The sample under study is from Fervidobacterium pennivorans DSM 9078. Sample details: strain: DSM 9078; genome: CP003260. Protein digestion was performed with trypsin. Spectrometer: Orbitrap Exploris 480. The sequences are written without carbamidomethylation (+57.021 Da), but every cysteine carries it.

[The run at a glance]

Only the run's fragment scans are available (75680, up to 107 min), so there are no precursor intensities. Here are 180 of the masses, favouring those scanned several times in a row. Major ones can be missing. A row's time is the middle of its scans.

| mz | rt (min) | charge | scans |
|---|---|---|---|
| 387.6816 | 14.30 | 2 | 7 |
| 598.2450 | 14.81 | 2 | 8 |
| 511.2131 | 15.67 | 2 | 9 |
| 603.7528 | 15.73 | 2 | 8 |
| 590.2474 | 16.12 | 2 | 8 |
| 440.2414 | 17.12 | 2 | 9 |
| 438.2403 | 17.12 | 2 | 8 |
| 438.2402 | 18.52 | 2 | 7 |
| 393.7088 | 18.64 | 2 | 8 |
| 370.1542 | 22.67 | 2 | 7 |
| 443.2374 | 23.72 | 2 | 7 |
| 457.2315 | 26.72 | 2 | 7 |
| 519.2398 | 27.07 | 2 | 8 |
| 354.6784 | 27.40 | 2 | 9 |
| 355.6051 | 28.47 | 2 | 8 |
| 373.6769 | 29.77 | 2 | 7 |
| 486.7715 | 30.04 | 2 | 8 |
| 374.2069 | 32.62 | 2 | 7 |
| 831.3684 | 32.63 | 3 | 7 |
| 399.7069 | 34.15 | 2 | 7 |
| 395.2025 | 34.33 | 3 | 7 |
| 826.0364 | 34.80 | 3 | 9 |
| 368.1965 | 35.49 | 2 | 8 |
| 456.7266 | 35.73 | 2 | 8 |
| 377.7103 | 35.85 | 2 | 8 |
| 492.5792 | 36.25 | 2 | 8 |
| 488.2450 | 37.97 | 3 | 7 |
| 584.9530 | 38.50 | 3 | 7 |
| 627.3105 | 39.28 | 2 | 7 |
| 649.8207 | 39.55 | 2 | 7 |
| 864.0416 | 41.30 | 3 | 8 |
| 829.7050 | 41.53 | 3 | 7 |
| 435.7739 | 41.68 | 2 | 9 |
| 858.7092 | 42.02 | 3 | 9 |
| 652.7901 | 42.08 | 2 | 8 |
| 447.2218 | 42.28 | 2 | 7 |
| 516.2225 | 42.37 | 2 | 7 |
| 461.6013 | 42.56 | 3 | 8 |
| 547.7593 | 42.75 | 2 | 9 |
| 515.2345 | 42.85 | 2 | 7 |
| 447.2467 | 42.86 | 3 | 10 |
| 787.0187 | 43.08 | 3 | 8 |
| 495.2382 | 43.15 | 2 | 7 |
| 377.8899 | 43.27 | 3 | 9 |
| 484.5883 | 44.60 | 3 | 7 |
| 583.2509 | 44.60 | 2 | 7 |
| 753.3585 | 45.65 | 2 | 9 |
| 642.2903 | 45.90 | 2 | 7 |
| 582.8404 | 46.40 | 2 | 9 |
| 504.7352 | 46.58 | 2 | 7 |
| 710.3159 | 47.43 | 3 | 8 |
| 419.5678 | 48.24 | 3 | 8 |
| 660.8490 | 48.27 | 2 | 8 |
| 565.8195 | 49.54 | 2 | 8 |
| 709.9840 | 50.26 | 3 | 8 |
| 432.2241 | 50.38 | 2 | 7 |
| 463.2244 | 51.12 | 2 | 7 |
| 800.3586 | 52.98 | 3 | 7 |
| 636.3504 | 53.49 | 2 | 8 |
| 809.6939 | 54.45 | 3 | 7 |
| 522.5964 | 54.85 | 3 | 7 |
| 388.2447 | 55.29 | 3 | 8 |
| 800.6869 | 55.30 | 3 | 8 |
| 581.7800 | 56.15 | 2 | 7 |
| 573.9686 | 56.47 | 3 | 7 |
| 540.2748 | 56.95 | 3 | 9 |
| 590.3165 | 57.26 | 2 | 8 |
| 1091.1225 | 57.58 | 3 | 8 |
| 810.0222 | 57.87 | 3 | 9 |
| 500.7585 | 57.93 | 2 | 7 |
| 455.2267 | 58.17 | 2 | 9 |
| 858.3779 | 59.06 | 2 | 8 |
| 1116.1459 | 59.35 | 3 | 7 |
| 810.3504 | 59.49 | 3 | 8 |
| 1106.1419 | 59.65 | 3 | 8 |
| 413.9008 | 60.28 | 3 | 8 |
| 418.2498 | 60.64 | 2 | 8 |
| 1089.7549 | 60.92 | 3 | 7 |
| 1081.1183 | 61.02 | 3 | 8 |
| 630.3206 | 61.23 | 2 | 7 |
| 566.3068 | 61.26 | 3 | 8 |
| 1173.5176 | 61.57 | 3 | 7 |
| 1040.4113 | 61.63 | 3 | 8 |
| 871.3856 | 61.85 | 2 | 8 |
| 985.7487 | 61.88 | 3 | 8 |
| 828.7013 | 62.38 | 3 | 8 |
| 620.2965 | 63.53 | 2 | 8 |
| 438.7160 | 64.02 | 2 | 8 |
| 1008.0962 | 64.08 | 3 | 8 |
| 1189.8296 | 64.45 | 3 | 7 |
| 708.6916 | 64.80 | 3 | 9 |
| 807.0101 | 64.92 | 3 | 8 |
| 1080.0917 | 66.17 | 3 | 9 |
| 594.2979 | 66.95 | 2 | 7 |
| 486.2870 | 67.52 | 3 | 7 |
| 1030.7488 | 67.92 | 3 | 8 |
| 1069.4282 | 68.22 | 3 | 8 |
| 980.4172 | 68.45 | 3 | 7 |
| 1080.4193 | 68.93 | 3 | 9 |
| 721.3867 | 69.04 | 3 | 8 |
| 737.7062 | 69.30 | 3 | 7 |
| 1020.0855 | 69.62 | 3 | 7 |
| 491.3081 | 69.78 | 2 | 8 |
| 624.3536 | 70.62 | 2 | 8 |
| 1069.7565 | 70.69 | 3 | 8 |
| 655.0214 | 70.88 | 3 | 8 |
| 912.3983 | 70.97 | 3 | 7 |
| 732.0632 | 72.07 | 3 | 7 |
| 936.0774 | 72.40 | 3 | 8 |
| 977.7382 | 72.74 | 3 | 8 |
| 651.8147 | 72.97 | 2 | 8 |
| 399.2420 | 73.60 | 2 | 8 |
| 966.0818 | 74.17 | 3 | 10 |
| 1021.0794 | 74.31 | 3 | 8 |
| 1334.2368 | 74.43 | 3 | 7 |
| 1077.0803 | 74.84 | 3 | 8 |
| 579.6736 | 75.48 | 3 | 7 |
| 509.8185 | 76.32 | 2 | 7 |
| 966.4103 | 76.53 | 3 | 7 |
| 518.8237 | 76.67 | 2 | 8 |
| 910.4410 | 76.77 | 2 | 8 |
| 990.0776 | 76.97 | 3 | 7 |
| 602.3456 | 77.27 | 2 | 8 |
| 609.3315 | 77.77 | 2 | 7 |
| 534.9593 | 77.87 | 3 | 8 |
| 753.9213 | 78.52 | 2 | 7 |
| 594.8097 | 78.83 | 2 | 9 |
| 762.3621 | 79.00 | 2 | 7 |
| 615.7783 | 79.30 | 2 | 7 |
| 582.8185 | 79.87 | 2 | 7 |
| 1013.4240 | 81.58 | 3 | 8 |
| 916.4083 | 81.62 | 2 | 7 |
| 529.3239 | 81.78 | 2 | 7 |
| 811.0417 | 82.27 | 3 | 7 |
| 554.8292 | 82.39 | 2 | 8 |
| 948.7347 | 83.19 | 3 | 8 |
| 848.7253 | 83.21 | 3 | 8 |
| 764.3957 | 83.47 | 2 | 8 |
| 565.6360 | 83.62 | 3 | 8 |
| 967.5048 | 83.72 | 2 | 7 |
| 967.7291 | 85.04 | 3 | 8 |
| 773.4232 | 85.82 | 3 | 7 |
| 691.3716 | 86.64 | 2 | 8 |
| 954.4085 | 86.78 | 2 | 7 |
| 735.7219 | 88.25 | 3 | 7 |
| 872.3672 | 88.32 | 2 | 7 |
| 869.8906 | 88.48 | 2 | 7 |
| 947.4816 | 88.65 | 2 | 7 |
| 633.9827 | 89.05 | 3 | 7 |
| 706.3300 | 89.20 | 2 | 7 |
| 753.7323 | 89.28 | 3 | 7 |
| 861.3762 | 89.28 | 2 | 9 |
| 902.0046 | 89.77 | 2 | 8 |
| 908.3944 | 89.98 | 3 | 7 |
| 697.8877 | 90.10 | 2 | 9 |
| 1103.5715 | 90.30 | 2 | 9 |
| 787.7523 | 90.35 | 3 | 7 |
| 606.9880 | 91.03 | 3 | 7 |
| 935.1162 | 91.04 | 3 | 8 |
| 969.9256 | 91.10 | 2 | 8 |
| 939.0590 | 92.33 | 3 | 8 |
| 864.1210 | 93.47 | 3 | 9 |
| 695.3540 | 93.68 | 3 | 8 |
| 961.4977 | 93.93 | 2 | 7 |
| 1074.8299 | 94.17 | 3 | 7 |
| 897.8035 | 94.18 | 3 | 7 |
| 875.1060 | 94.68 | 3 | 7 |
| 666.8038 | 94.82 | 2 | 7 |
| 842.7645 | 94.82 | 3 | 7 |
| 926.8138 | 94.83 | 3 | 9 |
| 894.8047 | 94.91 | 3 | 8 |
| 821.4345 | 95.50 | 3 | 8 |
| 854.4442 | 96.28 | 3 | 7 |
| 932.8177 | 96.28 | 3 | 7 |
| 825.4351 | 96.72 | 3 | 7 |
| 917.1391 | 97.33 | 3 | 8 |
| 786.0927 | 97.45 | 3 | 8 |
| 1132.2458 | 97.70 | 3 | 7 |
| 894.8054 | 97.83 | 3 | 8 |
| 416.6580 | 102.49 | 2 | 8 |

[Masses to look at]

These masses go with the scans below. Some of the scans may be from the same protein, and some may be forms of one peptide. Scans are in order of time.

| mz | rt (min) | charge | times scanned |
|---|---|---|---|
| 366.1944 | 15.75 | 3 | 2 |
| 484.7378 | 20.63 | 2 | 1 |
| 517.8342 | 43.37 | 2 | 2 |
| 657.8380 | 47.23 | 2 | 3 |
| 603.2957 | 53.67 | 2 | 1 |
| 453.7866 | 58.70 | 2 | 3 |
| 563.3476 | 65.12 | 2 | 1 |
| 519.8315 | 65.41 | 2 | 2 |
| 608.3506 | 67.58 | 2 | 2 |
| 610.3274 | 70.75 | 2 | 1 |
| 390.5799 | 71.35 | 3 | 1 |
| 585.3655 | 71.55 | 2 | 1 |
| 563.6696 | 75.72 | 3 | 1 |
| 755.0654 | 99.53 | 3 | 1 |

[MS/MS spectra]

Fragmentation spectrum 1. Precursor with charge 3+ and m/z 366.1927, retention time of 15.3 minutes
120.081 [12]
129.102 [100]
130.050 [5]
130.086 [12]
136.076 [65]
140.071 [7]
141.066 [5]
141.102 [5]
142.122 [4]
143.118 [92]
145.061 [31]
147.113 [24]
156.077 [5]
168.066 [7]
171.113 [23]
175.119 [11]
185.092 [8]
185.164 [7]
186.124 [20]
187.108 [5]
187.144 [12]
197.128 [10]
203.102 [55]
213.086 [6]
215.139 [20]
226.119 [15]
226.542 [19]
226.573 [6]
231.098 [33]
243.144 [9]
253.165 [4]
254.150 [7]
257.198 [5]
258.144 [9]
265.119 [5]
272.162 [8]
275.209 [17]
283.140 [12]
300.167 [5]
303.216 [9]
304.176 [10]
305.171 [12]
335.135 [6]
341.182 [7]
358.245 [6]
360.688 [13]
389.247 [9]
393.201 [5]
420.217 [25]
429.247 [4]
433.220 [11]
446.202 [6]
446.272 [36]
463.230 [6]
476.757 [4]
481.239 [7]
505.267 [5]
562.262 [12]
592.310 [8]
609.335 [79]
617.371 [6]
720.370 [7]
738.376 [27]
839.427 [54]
Putative IDs: {"SGITEYGNKK": "99%"}
Protein: C-terminal processing peptidase (Ferpe_1946, H9UEQ2)
Assignments: 129.102 [y1-18] | 130.086 [y1-17] | 136.076 [imm Y] | 143.118 [internal-GI-28] | 145.061 [b2] | 147.113 [y1] | 171.113 [internal-GI] | 187.144 [internal-IT-28] | 197.128 [internal-IT-18] | 203.102 [internal-TE-28] | 213.086 [internal-TE-18] | 215.139 [internal-IT] | 231.098 [internal-TE] | 243.144 [internal-NK] | 254.150 [internal-GIT-18] | 257.198 [y2-18] | 258.144 [b3] | 272.162 [internal-GIT] | 275.209 [y2] | 300.167 [internal-GNK] | 305.171 [y5^2] | 335.135 [internal-YGN] | 341.182 [b4-18] | 360.688 [y6-18^2] | 389.247 [y3] | 420.217 [y7^2] | 429.247 [y4-17] | 446.272 [y4] | 463.230 [internal-YGNK] | 476.757 [y8^2] | 505.267 [y9^2] | 592.310 [y5-17] | 609.335 [y5] | 720.370 [y6-18] | 738.376 [y6] | 839.427 [y7]

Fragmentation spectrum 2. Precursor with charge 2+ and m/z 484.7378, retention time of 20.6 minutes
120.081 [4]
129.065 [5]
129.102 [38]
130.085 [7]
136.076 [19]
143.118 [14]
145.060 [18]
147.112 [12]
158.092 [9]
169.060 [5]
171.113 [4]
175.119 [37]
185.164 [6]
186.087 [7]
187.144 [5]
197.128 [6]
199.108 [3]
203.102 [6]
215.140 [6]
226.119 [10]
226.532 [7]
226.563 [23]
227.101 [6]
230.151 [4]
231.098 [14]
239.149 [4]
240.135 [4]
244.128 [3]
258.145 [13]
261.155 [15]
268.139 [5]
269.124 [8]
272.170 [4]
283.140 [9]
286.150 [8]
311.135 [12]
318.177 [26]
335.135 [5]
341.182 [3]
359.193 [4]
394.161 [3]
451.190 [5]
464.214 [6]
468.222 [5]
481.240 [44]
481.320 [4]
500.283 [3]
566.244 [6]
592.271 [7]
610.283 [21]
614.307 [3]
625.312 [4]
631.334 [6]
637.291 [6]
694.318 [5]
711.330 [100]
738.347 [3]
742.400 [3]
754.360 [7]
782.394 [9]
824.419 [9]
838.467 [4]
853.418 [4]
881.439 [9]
Compared with scan 1, the neutral mass is about 128.10 Da lighter. Shared peaks include scan 1's b2, b3 and y1. Shifted by that mass: scan 1's y3 to 261.155 (y2 here), y4 to 318.177 (y3 here), y5 to 481.240 (y4 here), y6 to 610.283 (y5 here), y7 to 711.330 (y6 here).
Putative IDs: {"SGITEYGNK": "99%"}
Protein: C-terminal processing peptidase (Ferpe_1946, H9UEQ2)
Assignments: 129.102 [y1-18] | 130.085 [y1-17] | 136.076 [imm Y] | 143.118 [internal-GI-28] | 145.060 [b2] | 147.112 [y1] | 171.113 [internal-GI] | 187.144 [internal-IT-28] | 197.128 [internal-IT-18] | 203.102 [internal-TE-28] | 215.140 [internal-IT] | 230.151 [a3] | 231.098 [internal-TE] | 240.135 [b3-18] | 244.128 [y2-17] | 258.145 [b3] | 261.155 [y2] | 318.177 [y3] | 335.135 [internal-YGN] | 341.182 [b4-18] | 359.193 [b4] | 394.161 [internal-TEY] | 464.214 [y4-17] | 481.240 [y4] | 592.271 [y5-18] | 610.283 [y5] | 711.330 [y6] | 824.419 [y7] | 881.439 [y8]

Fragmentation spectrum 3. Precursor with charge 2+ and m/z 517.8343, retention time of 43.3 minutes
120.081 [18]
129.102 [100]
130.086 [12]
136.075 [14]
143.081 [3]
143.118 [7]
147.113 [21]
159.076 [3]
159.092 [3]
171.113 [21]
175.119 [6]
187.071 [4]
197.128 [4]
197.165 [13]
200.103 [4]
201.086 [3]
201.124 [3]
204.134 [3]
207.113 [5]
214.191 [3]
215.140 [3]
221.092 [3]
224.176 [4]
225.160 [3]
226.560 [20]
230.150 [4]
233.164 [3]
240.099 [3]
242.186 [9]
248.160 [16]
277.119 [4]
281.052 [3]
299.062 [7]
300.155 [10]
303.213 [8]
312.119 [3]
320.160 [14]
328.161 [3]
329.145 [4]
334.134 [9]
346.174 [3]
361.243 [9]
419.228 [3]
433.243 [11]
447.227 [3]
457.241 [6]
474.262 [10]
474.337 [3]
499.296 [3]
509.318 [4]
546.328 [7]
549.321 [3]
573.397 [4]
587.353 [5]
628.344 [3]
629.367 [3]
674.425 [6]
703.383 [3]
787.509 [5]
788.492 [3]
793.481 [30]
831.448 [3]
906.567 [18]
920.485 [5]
Putative IDs: {"KIGYVLLTK": "99%"}
Protein: C-terminal processing peptidase (Ferpe_1946, H9UEQ2)
Assignments: 129.102 [y1-18] | 130.086 [y1-17] | 136.075 [imm Y] | 147.113 [y1] | 214.191 [a2] | 224.176 [b2-18] | 225.160 [b2-17] | 230.150 [y2-18] | 242.186 [b2] | 248.160 [y2] | 320.160 [internal-GYV] | 361.243 [y3] | 433.243 [internal-IGYV] | 509.318 [prec-17^2] | 573.397 [y5] | 674.425 [b6] | 787.509 [b7] | 793.481 [y7] | 906.567 [y8]

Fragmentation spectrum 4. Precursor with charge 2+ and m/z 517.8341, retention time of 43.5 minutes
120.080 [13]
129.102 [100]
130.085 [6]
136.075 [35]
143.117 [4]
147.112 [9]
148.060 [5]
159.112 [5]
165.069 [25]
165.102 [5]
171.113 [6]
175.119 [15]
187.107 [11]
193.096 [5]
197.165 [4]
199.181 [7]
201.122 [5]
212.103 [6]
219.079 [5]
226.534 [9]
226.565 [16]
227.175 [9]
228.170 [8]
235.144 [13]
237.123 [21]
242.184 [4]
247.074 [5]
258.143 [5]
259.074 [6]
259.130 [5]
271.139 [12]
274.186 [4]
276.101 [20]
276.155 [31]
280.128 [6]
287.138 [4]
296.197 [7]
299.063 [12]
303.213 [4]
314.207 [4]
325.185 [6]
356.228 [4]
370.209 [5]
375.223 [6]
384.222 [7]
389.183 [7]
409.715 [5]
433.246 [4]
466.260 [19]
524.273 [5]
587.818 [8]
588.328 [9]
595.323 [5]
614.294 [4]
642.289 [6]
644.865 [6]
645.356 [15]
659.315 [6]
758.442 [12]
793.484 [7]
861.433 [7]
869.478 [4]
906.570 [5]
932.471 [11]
Same precursor as scan 3 and at about the same time. Recurring here: that scan's b2, y1, y7 and y8.
Putative IDs: {"KIGYVLLTK": "90%"}
Protein: C-terminal processing peptidase (Ferpe_1946, H9UEQ2)
Assignments: 129.102 [y1-18] | 130.085 [y1-17] | 136.075 [imm Y] | 147.112 [y1] | 242.184 [b2] | 793.484 [y7] | 906.570 [y8]

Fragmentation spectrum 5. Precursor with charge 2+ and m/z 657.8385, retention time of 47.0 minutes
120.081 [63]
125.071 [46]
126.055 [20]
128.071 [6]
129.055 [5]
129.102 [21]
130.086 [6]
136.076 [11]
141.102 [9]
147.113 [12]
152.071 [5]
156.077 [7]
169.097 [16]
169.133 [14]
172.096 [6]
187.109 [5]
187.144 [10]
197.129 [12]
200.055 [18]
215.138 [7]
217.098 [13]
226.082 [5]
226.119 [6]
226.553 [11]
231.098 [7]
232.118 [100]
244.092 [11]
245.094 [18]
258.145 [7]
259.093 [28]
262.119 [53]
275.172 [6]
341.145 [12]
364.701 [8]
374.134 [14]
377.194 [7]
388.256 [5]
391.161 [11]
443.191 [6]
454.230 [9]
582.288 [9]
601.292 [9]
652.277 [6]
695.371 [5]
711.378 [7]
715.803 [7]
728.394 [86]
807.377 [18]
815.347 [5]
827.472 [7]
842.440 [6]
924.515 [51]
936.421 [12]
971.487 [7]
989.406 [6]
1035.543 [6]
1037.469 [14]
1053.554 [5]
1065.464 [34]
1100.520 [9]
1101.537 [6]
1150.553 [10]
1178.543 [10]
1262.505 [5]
Putative IDs: {"FNEPVPNELQK": "99%"}
Protein: C-terminal processing peptidase (Ferpe_1946, H9UEQ2)
Assignments: 120.081 [imm F] | 129.102 [y1-18] | 130.086 [y1-17] | 147.113 [y1] | 245.094 [b2-17] | 258.145 [y2-17] | 262.119 [b2] | 275.172 [y2] | 341.145 [internal-NEP] | 364.701 [y6^2] | 374.134 [b3-17] | 388.256 [y3] | 391.161 [b3] | 454.230 [internal-PNEL] | 582.288 [internal-PNELQ] | 728.394 [y6] | 924.515 [y8] | 1035.543 [y9-18] | 1053.554 [y9] | 1150.553 [b10-18]

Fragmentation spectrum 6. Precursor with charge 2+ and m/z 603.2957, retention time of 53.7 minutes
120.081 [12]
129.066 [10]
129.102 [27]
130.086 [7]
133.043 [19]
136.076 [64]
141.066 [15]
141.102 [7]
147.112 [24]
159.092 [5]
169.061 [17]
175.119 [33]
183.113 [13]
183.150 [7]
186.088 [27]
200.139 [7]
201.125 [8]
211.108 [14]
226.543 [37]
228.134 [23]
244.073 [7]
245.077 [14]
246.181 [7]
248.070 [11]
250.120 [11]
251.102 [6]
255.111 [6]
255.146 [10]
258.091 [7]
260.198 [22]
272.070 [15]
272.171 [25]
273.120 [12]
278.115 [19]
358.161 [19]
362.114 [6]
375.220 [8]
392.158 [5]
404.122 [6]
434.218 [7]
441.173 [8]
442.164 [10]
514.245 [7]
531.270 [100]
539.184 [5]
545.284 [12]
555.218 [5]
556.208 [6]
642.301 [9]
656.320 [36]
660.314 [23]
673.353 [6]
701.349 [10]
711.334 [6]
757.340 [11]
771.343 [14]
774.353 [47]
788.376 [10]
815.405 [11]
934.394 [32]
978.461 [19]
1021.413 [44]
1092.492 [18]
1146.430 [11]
Putative IDs: {"INYNYYDIK": "99%"}
Protein: C-terminal processing peptidase (Ferpe_1946, H9UEQ2)
Assignments: 129.102 [y1-18] | 130.086 [y1-17] | 136.076 [imm Y] | 147.112 [y1] | 200.139 [a2] | 211.108 [b2-17] | 228.134 [b2] | 260.198 [y2] | 375.220 [y3] | 392.158 [internal-NYN] | 441.173 [internal-YNY] | 555.218 [internal-NYNY] | 701.349 [y5] | 815.405 [y6] | 978.461 [y7] | 1092.492 [y8]

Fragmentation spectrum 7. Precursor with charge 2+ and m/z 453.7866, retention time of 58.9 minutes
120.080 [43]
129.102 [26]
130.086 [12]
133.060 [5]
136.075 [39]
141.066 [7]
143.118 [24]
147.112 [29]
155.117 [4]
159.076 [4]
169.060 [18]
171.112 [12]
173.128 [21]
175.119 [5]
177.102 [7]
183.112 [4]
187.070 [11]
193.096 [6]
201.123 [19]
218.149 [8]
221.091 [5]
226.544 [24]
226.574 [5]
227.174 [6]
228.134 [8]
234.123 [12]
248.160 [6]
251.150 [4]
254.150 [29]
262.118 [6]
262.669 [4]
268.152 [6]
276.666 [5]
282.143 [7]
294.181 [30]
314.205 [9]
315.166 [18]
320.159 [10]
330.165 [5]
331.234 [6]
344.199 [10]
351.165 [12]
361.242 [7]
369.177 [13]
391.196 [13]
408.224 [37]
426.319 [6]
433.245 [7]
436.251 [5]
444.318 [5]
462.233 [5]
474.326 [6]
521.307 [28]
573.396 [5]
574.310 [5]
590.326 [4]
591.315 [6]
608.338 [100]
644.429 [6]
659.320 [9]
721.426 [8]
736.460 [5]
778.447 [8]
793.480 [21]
Against scan 3, the neutral mass is about 128.10 Da lighter. The peaks in common include that scan's y1, y2, y3, y5 and y7.
Putative IDs: {"IGYVLLTK": "99%"}
Protein: C-terminal processing peptidase (Ferpe_1946, H9UEQ2)
Assignments: 129.102 [y1-18] | 130.086 [y1-17] | 136.075 [imm Y] | 143.118 [a2] | 147.112 [y1] | 171.112 [b2] | 248.160 [y2] | 320.159 [internal-GYV] | 361.242 [y3] | 433.245 [b4] | 474.326 [y4] | 573.396 [y5] | 736.460 [y6] | 793.480 [y7]
Apparently also in the isolation window: EGISLNFK [z=2] - 187.070 [b2] | 294.181 [y2] | 408.224 [y3] | 521.307 [y4] | 608.338 [y5] | 721.426 [y6] | 778.447 [y7]

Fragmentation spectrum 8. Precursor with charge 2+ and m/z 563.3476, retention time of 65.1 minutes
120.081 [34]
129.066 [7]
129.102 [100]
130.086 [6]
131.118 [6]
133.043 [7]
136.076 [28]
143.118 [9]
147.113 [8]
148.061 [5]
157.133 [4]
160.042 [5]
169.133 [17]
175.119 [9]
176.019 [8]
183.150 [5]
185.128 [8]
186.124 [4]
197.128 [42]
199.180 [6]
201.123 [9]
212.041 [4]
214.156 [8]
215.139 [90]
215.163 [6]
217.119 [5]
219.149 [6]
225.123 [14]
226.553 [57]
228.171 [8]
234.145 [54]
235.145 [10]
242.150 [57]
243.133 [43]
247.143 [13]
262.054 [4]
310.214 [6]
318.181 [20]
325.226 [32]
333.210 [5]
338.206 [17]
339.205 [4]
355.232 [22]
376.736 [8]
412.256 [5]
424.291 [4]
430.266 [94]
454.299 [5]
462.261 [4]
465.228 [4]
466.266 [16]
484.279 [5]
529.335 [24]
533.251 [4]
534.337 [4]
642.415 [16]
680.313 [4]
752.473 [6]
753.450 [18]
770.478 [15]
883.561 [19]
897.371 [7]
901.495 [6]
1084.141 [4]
Putative IDs: {"EIIQIVPVKS": "99%"}
Protein: C-terminal processing peptidase (Ferpe_1946, H9UEQ2)
Assignments: 169.133 [internal-VP-28] | 197.128 [internal-VP] | 214.156 [internal-IQ-28] | 215.139 [a2] | 217.119 [y2-17] | 225.123 [b2-18] | 228.171 [internal-VK] | 234.145 [y2] | 242.150 [internal-IQ] | 243.133 [b2] | 310.214 [internal-IVP] | 325.226 [internal-PVK] | 333.210 [y3] | 338.206 [b3-18] | 355.232 [internal-IIQ] | 376.736 [y7-18^2] | 412.256 [y4-18] | 424.291 [internal-VPVK] | 430.266 [y4] | 454.299 [internal-IQIV] | 466.266 [b4-18] | 484.279 [b4] | 529.335 [y5] | 642.415 [y6] | 752.473 [y7-18] | 753.450 [y7-17] | 770.478 [y7] | 883.561 [y8]

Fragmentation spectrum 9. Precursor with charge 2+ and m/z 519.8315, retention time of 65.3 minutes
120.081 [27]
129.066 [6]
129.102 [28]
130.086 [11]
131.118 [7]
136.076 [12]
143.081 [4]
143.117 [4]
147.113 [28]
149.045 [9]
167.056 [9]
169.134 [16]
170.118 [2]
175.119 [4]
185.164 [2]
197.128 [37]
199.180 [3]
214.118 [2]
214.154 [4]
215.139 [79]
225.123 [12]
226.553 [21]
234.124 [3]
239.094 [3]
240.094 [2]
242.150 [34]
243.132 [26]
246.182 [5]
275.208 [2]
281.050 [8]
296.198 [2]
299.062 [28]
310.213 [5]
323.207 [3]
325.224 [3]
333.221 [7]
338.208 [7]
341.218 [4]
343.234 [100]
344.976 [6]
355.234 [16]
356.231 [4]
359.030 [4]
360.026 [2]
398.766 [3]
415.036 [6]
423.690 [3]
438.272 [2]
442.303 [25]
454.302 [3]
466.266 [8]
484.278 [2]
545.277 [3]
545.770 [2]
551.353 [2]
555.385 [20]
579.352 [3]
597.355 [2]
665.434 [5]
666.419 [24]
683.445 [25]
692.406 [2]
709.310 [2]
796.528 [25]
Relative to scan 8, this peptide measures about 87.03 Da lighter. Shared peaks include that scan's b2 and b4. Moved by the same mass: that scan's y2 to 147.113 (y1 here), y3 to 246.182 (y2 here), y4 to 343.234 (y3 here), y5 to 442.303 (y4 here), y6 to 555.385 (y5 here).
Putative IDs: {"EIIQIVPVK": "99%"}
Protein: C-terminal processing peptidase (Ferpe_1946, H9UEQ2)
Assignments: 129.102 [y1-18] | 130.086 [y1-17] | 147.113 [y1] | 169.134 [internal-VP-28] | 197.128 [internal-VP] | 214.154 [internal-IQ-28] | 215.139 [a2] | 225.123 [b2-18] | 242.150 [internal-IQ] | 243.132 [b2] | 246.182 [y2] | 296.198 [internal-VPV] | 310.213 [internal-IVP] | 325.224 [y3-18] | 338.208 [b3-18] | 341.218 [internal-QIV] | 343.234 [y3] | 355.234 [internal-IIQ] | 398.766 [y7^2] | 438.272 [internal-QIVP] | 442.303 [y4] | 454.302 [internal-IQIV] | 466.266 [b4-18] | 484.278 [b4] | 555.385 [y5] | 579.352 [b5-18] | 597.355 [b5] | 666.419 [y6-17] | 683.445 [y6] | 796.528 [y7]

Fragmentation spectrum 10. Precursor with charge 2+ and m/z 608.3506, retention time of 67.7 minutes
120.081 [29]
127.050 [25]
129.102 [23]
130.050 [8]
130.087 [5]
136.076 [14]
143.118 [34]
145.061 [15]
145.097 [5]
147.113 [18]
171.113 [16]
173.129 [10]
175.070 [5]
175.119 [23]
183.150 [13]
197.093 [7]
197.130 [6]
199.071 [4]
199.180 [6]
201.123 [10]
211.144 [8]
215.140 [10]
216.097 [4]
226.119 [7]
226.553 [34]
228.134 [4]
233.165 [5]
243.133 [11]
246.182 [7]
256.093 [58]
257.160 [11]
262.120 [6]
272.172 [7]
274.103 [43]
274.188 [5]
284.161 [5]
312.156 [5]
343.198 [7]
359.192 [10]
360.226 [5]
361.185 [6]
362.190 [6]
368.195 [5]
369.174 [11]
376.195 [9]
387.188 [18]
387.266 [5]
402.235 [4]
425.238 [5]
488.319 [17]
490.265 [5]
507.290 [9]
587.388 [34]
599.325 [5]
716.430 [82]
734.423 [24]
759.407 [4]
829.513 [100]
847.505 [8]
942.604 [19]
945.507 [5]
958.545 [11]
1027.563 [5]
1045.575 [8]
Putative IDs: {"GSEIIEVTIVR": "99%"}
Protein: C-terminal processing peptidase (Ferpe_1946, H9UEQ2)
Assignments: 127.050 [b2-18] | 145.061 [b2] | 173.129 [internal-VT-28] | 175.119 [y1] | 197.130 [internal-TI-18] | 201.123 [internal-VT] | 215.140 [internal-TI] | 243.133 [internal-EI] | 256.093 [b3-18] | 257.160 [y2-17] | 274.103 [b3] | 274.188 [y2] | 359.192 [a4] | 369.174 [b4-18] | 387.188 [b4] | 488.319 [y4] | 587.388 [y5] | 716.430 [y6] | 829.513 [y7] | 942.604 [y8]

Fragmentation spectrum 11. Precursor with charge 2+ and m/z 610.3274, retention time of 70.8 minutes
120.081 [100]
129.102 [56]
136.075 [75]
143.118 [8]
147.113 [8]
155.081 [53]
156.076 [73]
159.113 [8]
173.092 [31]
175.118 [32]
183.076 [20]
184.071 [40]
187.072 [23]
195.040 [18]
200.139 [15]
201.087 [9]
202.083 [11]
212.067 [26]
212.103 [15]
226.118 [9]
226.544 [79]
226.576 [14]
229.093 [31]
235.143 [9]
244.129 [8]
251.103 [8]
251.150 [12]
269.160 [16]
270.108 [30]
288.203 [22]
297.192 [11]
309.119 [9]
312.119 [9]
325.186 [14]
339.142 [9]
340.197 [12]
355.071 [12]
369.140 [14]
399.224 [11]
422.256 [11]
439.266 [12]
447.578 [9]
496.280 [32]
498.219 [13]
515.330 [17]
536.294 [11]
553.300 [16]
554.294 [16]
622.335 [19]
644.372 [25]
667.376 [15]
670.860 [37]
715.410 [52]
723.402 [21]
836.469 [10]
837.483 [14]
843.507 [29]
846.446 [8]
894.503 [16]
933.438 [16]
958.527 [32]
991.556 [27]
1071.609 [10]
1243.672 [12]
Putative IDs: {"NNPGGLLDVAIH": "99%"}
Protein: C-terminal processing peptidase (Ferpe_1946, H9UEQ2)
Assignments: 156.076 [y1] | 212.067 [b2-17] | 212.103 [internal-PGG] | 229.093 [b2] | 251.150 [y2-18] | 269.160 [y2] | 309.119 [b3-17] | 325.186 [y6-18^2] | 340.197 [y3] | 399.224 [internal-GLLD] | 439.266 [y4] | 496.280 [y10^2] | 553.300 [y11^2] | 554.294 [y5] | 667.376 [y6] | 837.483 [y8] | 894.503 [y9] | 991.556 [y10]

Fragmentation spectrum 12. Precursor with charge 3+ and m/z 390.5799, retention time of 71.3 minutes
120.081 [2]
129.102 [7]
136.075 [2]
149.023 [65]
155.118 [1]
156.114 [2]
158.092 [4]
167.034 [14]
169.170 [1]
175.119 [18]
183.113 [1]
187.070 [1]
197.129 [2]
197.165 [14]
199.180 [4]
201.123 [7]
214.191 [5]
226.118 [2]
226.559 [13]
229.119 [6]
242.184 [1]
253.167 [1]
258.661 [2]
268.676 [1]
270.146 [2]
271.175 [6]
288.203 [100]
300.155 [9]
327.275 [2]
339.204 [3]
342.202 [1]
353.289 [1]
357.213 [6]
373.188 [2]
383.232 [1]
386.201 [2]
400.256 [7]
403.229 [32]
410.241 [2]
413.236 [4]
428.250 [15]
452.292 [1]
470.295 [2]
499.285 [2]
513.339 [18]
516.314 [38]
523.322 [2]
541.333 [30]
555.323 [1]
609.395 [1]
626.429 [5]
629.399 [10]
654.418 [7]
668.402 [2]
Putative IDs: {"KIDALILDLR": "99%"}
Protein: C-terminal processing peptidase (Ferpe_1946, H9UEQ2)
Assignments: 158.092 [y1-17] | 175.119 [y1] | 187.070 [internal-DA] | 201.123 [internal-ID-28] | 214.191 [a2] | 229.119 [internal-ID] | 242.184 [b2] | 258.661 [y4^2] | 288.203 [y2] | 300.155 [internal-IDA] | 339.204 [b3-18] | 342.202 [internal-ILD] | 357.213 [b3] | 386.201 [y3-17] | 400.256 [a4] | 403.229 [y3] | 410.241 [b4-18] | 413.236 [internal-IDAL] | 428.250 [b4] | 499.285 [y4-17] | 513.339 [a5] | 516.314 [y4] | 523.322 [b5-18] | 541.333 [b5] | 629.399 [y5] | 654.418 [b6]

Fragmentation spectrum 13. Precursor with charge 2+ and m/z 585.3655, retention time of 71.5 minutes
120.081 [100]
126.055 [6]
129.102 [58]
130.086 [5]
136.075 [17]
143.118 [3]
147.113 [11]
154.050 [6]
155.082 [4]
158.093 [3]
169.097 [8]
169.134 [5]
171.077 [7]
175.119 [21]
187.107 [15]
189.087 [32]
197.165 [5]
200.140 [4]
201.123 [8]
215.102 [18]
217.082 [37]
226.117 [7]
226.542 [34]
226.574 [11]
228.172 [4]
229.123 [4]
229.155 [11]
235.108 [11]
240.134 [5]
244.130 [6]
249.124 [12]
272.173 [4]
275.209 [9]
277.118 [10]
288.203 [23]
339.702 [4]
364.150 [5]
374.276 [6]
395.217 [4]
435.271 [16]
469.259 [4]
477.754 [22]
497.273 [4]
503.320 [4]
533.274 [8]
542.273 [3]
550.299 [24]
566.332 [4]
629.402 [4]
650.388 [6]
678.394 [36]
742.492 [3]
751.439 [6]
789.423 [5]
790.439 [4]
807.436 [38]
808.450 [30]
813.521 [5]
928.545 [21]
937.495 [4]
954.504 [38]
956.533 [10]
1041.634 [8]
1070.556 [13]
Same neutral mass as scan 12, at another charge and at about the same time. The peaks in common include scan 12's y1, y2 and y5.
Putative IDs: {"KIDALILDLR": "90%"}
Protein: C-terminal processing peptidase (Ferpe_1946, H9UEQ2)
Assignments: 158.093 [y1-17] | 175.119 [y1] | 288.203 [y2] | 629.402 [y5] | 742.492 [y6] | 813.521 [y7] | 928.545 [y8] | 1041.634 [y9]

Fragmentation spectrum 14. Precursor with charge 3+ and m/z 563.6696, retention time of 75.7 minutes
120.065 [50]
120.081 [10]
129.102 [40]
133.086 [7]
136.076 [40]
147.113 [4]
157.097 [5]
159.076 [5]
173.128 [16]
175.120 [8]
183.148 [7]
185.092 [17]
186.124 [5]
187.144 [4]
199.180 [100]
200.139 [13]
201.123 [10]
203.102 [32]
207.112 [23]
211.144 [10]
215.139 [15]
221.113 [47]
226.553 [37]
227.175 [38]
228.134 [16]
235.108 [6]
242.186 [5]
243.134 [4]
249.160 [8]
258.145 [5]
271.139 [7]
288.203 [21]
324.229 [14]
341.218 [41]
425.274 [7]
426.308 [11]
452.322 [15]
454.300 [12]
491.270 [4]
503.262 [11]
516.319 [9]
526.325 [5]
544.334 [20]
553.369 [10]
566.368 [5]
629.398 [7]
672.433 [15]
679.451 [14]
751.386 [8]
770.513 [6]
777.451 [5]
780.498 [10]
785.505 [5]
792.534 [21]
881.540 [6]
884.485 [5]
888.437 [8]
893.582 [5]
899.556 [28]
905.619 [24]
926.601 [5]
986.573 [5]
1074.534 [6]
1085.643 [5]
Compared with scan 12, the neutral mass is about 519.27 Da heavier. Shared peaks include scan 12's y1, y2, y4 and y5.
Putative IDs: {"LYDKKIDALILDLR": "90%"}
Protein: C-terminal processing peptidase (Ferpe_1946, H9UEQ2)
Assignments: 136.076 [imm Y] | 175.120 [y1] | 249.160 [a2] | 288.203 [y2] | 516.319 [y4] | 629.398 [y5]

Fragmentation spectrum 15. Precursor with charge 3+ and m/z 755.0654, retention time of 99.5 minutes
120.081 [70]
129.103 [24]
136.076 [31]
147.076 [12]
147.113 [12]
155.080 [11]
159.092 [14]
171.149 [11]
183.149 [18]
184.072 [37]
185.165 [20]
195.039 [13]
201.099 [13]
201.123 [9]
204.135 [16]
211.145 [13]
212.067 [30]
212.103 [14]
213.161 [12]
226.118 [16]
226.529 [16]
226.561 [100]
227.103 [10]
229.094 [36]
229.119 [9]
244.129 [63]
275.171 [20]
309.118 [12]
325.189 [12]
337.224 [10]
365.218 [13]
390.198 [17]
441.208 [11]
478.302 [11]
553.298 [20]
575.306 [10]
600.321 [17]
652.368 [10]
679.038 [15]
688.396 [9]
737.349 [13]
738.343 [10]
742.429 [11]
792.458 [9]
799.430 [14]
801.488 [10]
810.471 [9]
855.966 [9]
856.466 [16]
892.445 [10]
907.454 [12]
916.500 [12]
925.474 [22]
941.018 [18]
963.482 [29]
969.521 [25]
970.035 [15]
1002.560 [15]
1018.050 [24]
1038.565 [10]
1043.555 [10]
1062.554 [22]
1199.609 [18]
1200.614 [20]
Compared with scan 11, the neutral mass is about 1043.53 Da heavier. Recurring here: scan 11's b2. Moved by the same mass, divided by the ion's charge: that scan's y1 to 1199.609 (y11 here), y10^2 to 1018.050 (y20^2 here).
Putative IDs: {"NNPGGLLDVAIHVANQFLDAGK": "99%"}
Protein: C-terminal processing peptidase (Ferpe_1946, H9UEQ2)
Assignments: 120.081 [imm F] | 129.103 [y1-18] | 147.113 [y1] | 201.099 [a2] | 204.135 [y2] | 212.067 [b2-17] | 212.103 [internal-PGG] | 229.094 [b2] | 275.171 [y3] | 309.118 [b3-17] | 325.189 [internal-PGGL] | 390.198 [y4] | 553.298 [internal-PGGLLD] | 600.321 [y11^2] | 679.038 [y20^3] | 799.430 [y15^2] | 855.966 [y16^2] | 856.466 [y16^2+i] | 892.445 [y8] | 941.018 [y18^2] | 963.482 [y9] | 969.521 [y19^2] | 1018.050 [y20^2] | 1062.554 [y10] | 1199.609 [y11] | 1200.614 [y11+i]

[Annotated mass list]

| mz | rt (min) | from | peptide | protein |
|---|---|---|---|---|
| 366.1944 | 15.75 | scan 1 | SGITEYGNKK | C-terminal processing peptidase (H9UEQ2) |
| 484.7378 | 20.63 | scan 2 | SGITEYGNK | C-terminal processing peptidase (H9UEQ2) |
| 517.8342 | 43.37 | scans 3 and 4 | KIGYVLLTK | C-terminal processing peptidase (H9UEQ2) |
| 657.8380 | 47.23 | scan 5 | FNEPVPNELQK | C-terminal processing peptidase (H9UEQ2) |
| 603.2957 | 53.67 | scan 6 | INYNYYDIK | C-terminal processing peptidase (H9UEQ2) |
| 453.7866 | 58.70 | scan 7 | IGYVLLTK | C-terminal processing peptidase (H9UEQ2) |
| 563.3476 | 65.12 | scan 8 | EIIQIVPVKS | C-terminal processing peptidase (H9UEQ2) |
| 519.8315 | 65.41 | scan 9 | EIIQIVPVK | C-terminal processing peptidase (H9UEQ2) |
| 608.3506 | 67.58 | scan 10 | GSEIIEVTIVR | C-terminal processing peptidase (H9UEQ2) |
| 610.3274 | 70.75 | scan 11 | NNPGGLLDVAIH | C-terminal processing peptidase (H9UEQ2) |
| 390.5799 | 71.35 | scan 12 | KIDALILDLR | C-terminal processing peptidase (H9UEQ2) |
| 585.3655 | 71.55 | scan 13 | KIDALILDLR | C-terminal processing peptidase (H9UEQ2) |
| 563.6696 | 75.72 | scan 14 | LYDKKIDALILDLR | C-terminal processing peptidase (H9UEQ2) |
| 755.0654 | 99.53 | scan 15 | NNPGGLLDVAIHVANQFLDAGK | C-terminal processing peptidase (H9UEQ2) |

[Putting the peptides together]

- Scans 1, 2, 3, 4, 5, 6, 7, 8, 9, 10, 11, 12, 13, 14 and 15: 13 peptides of C-terminal processing peptidase (Ferpe_1946, H9UEQ2). These scans cover residues 47-55, 171-219 and 224-259 of its 407 residues.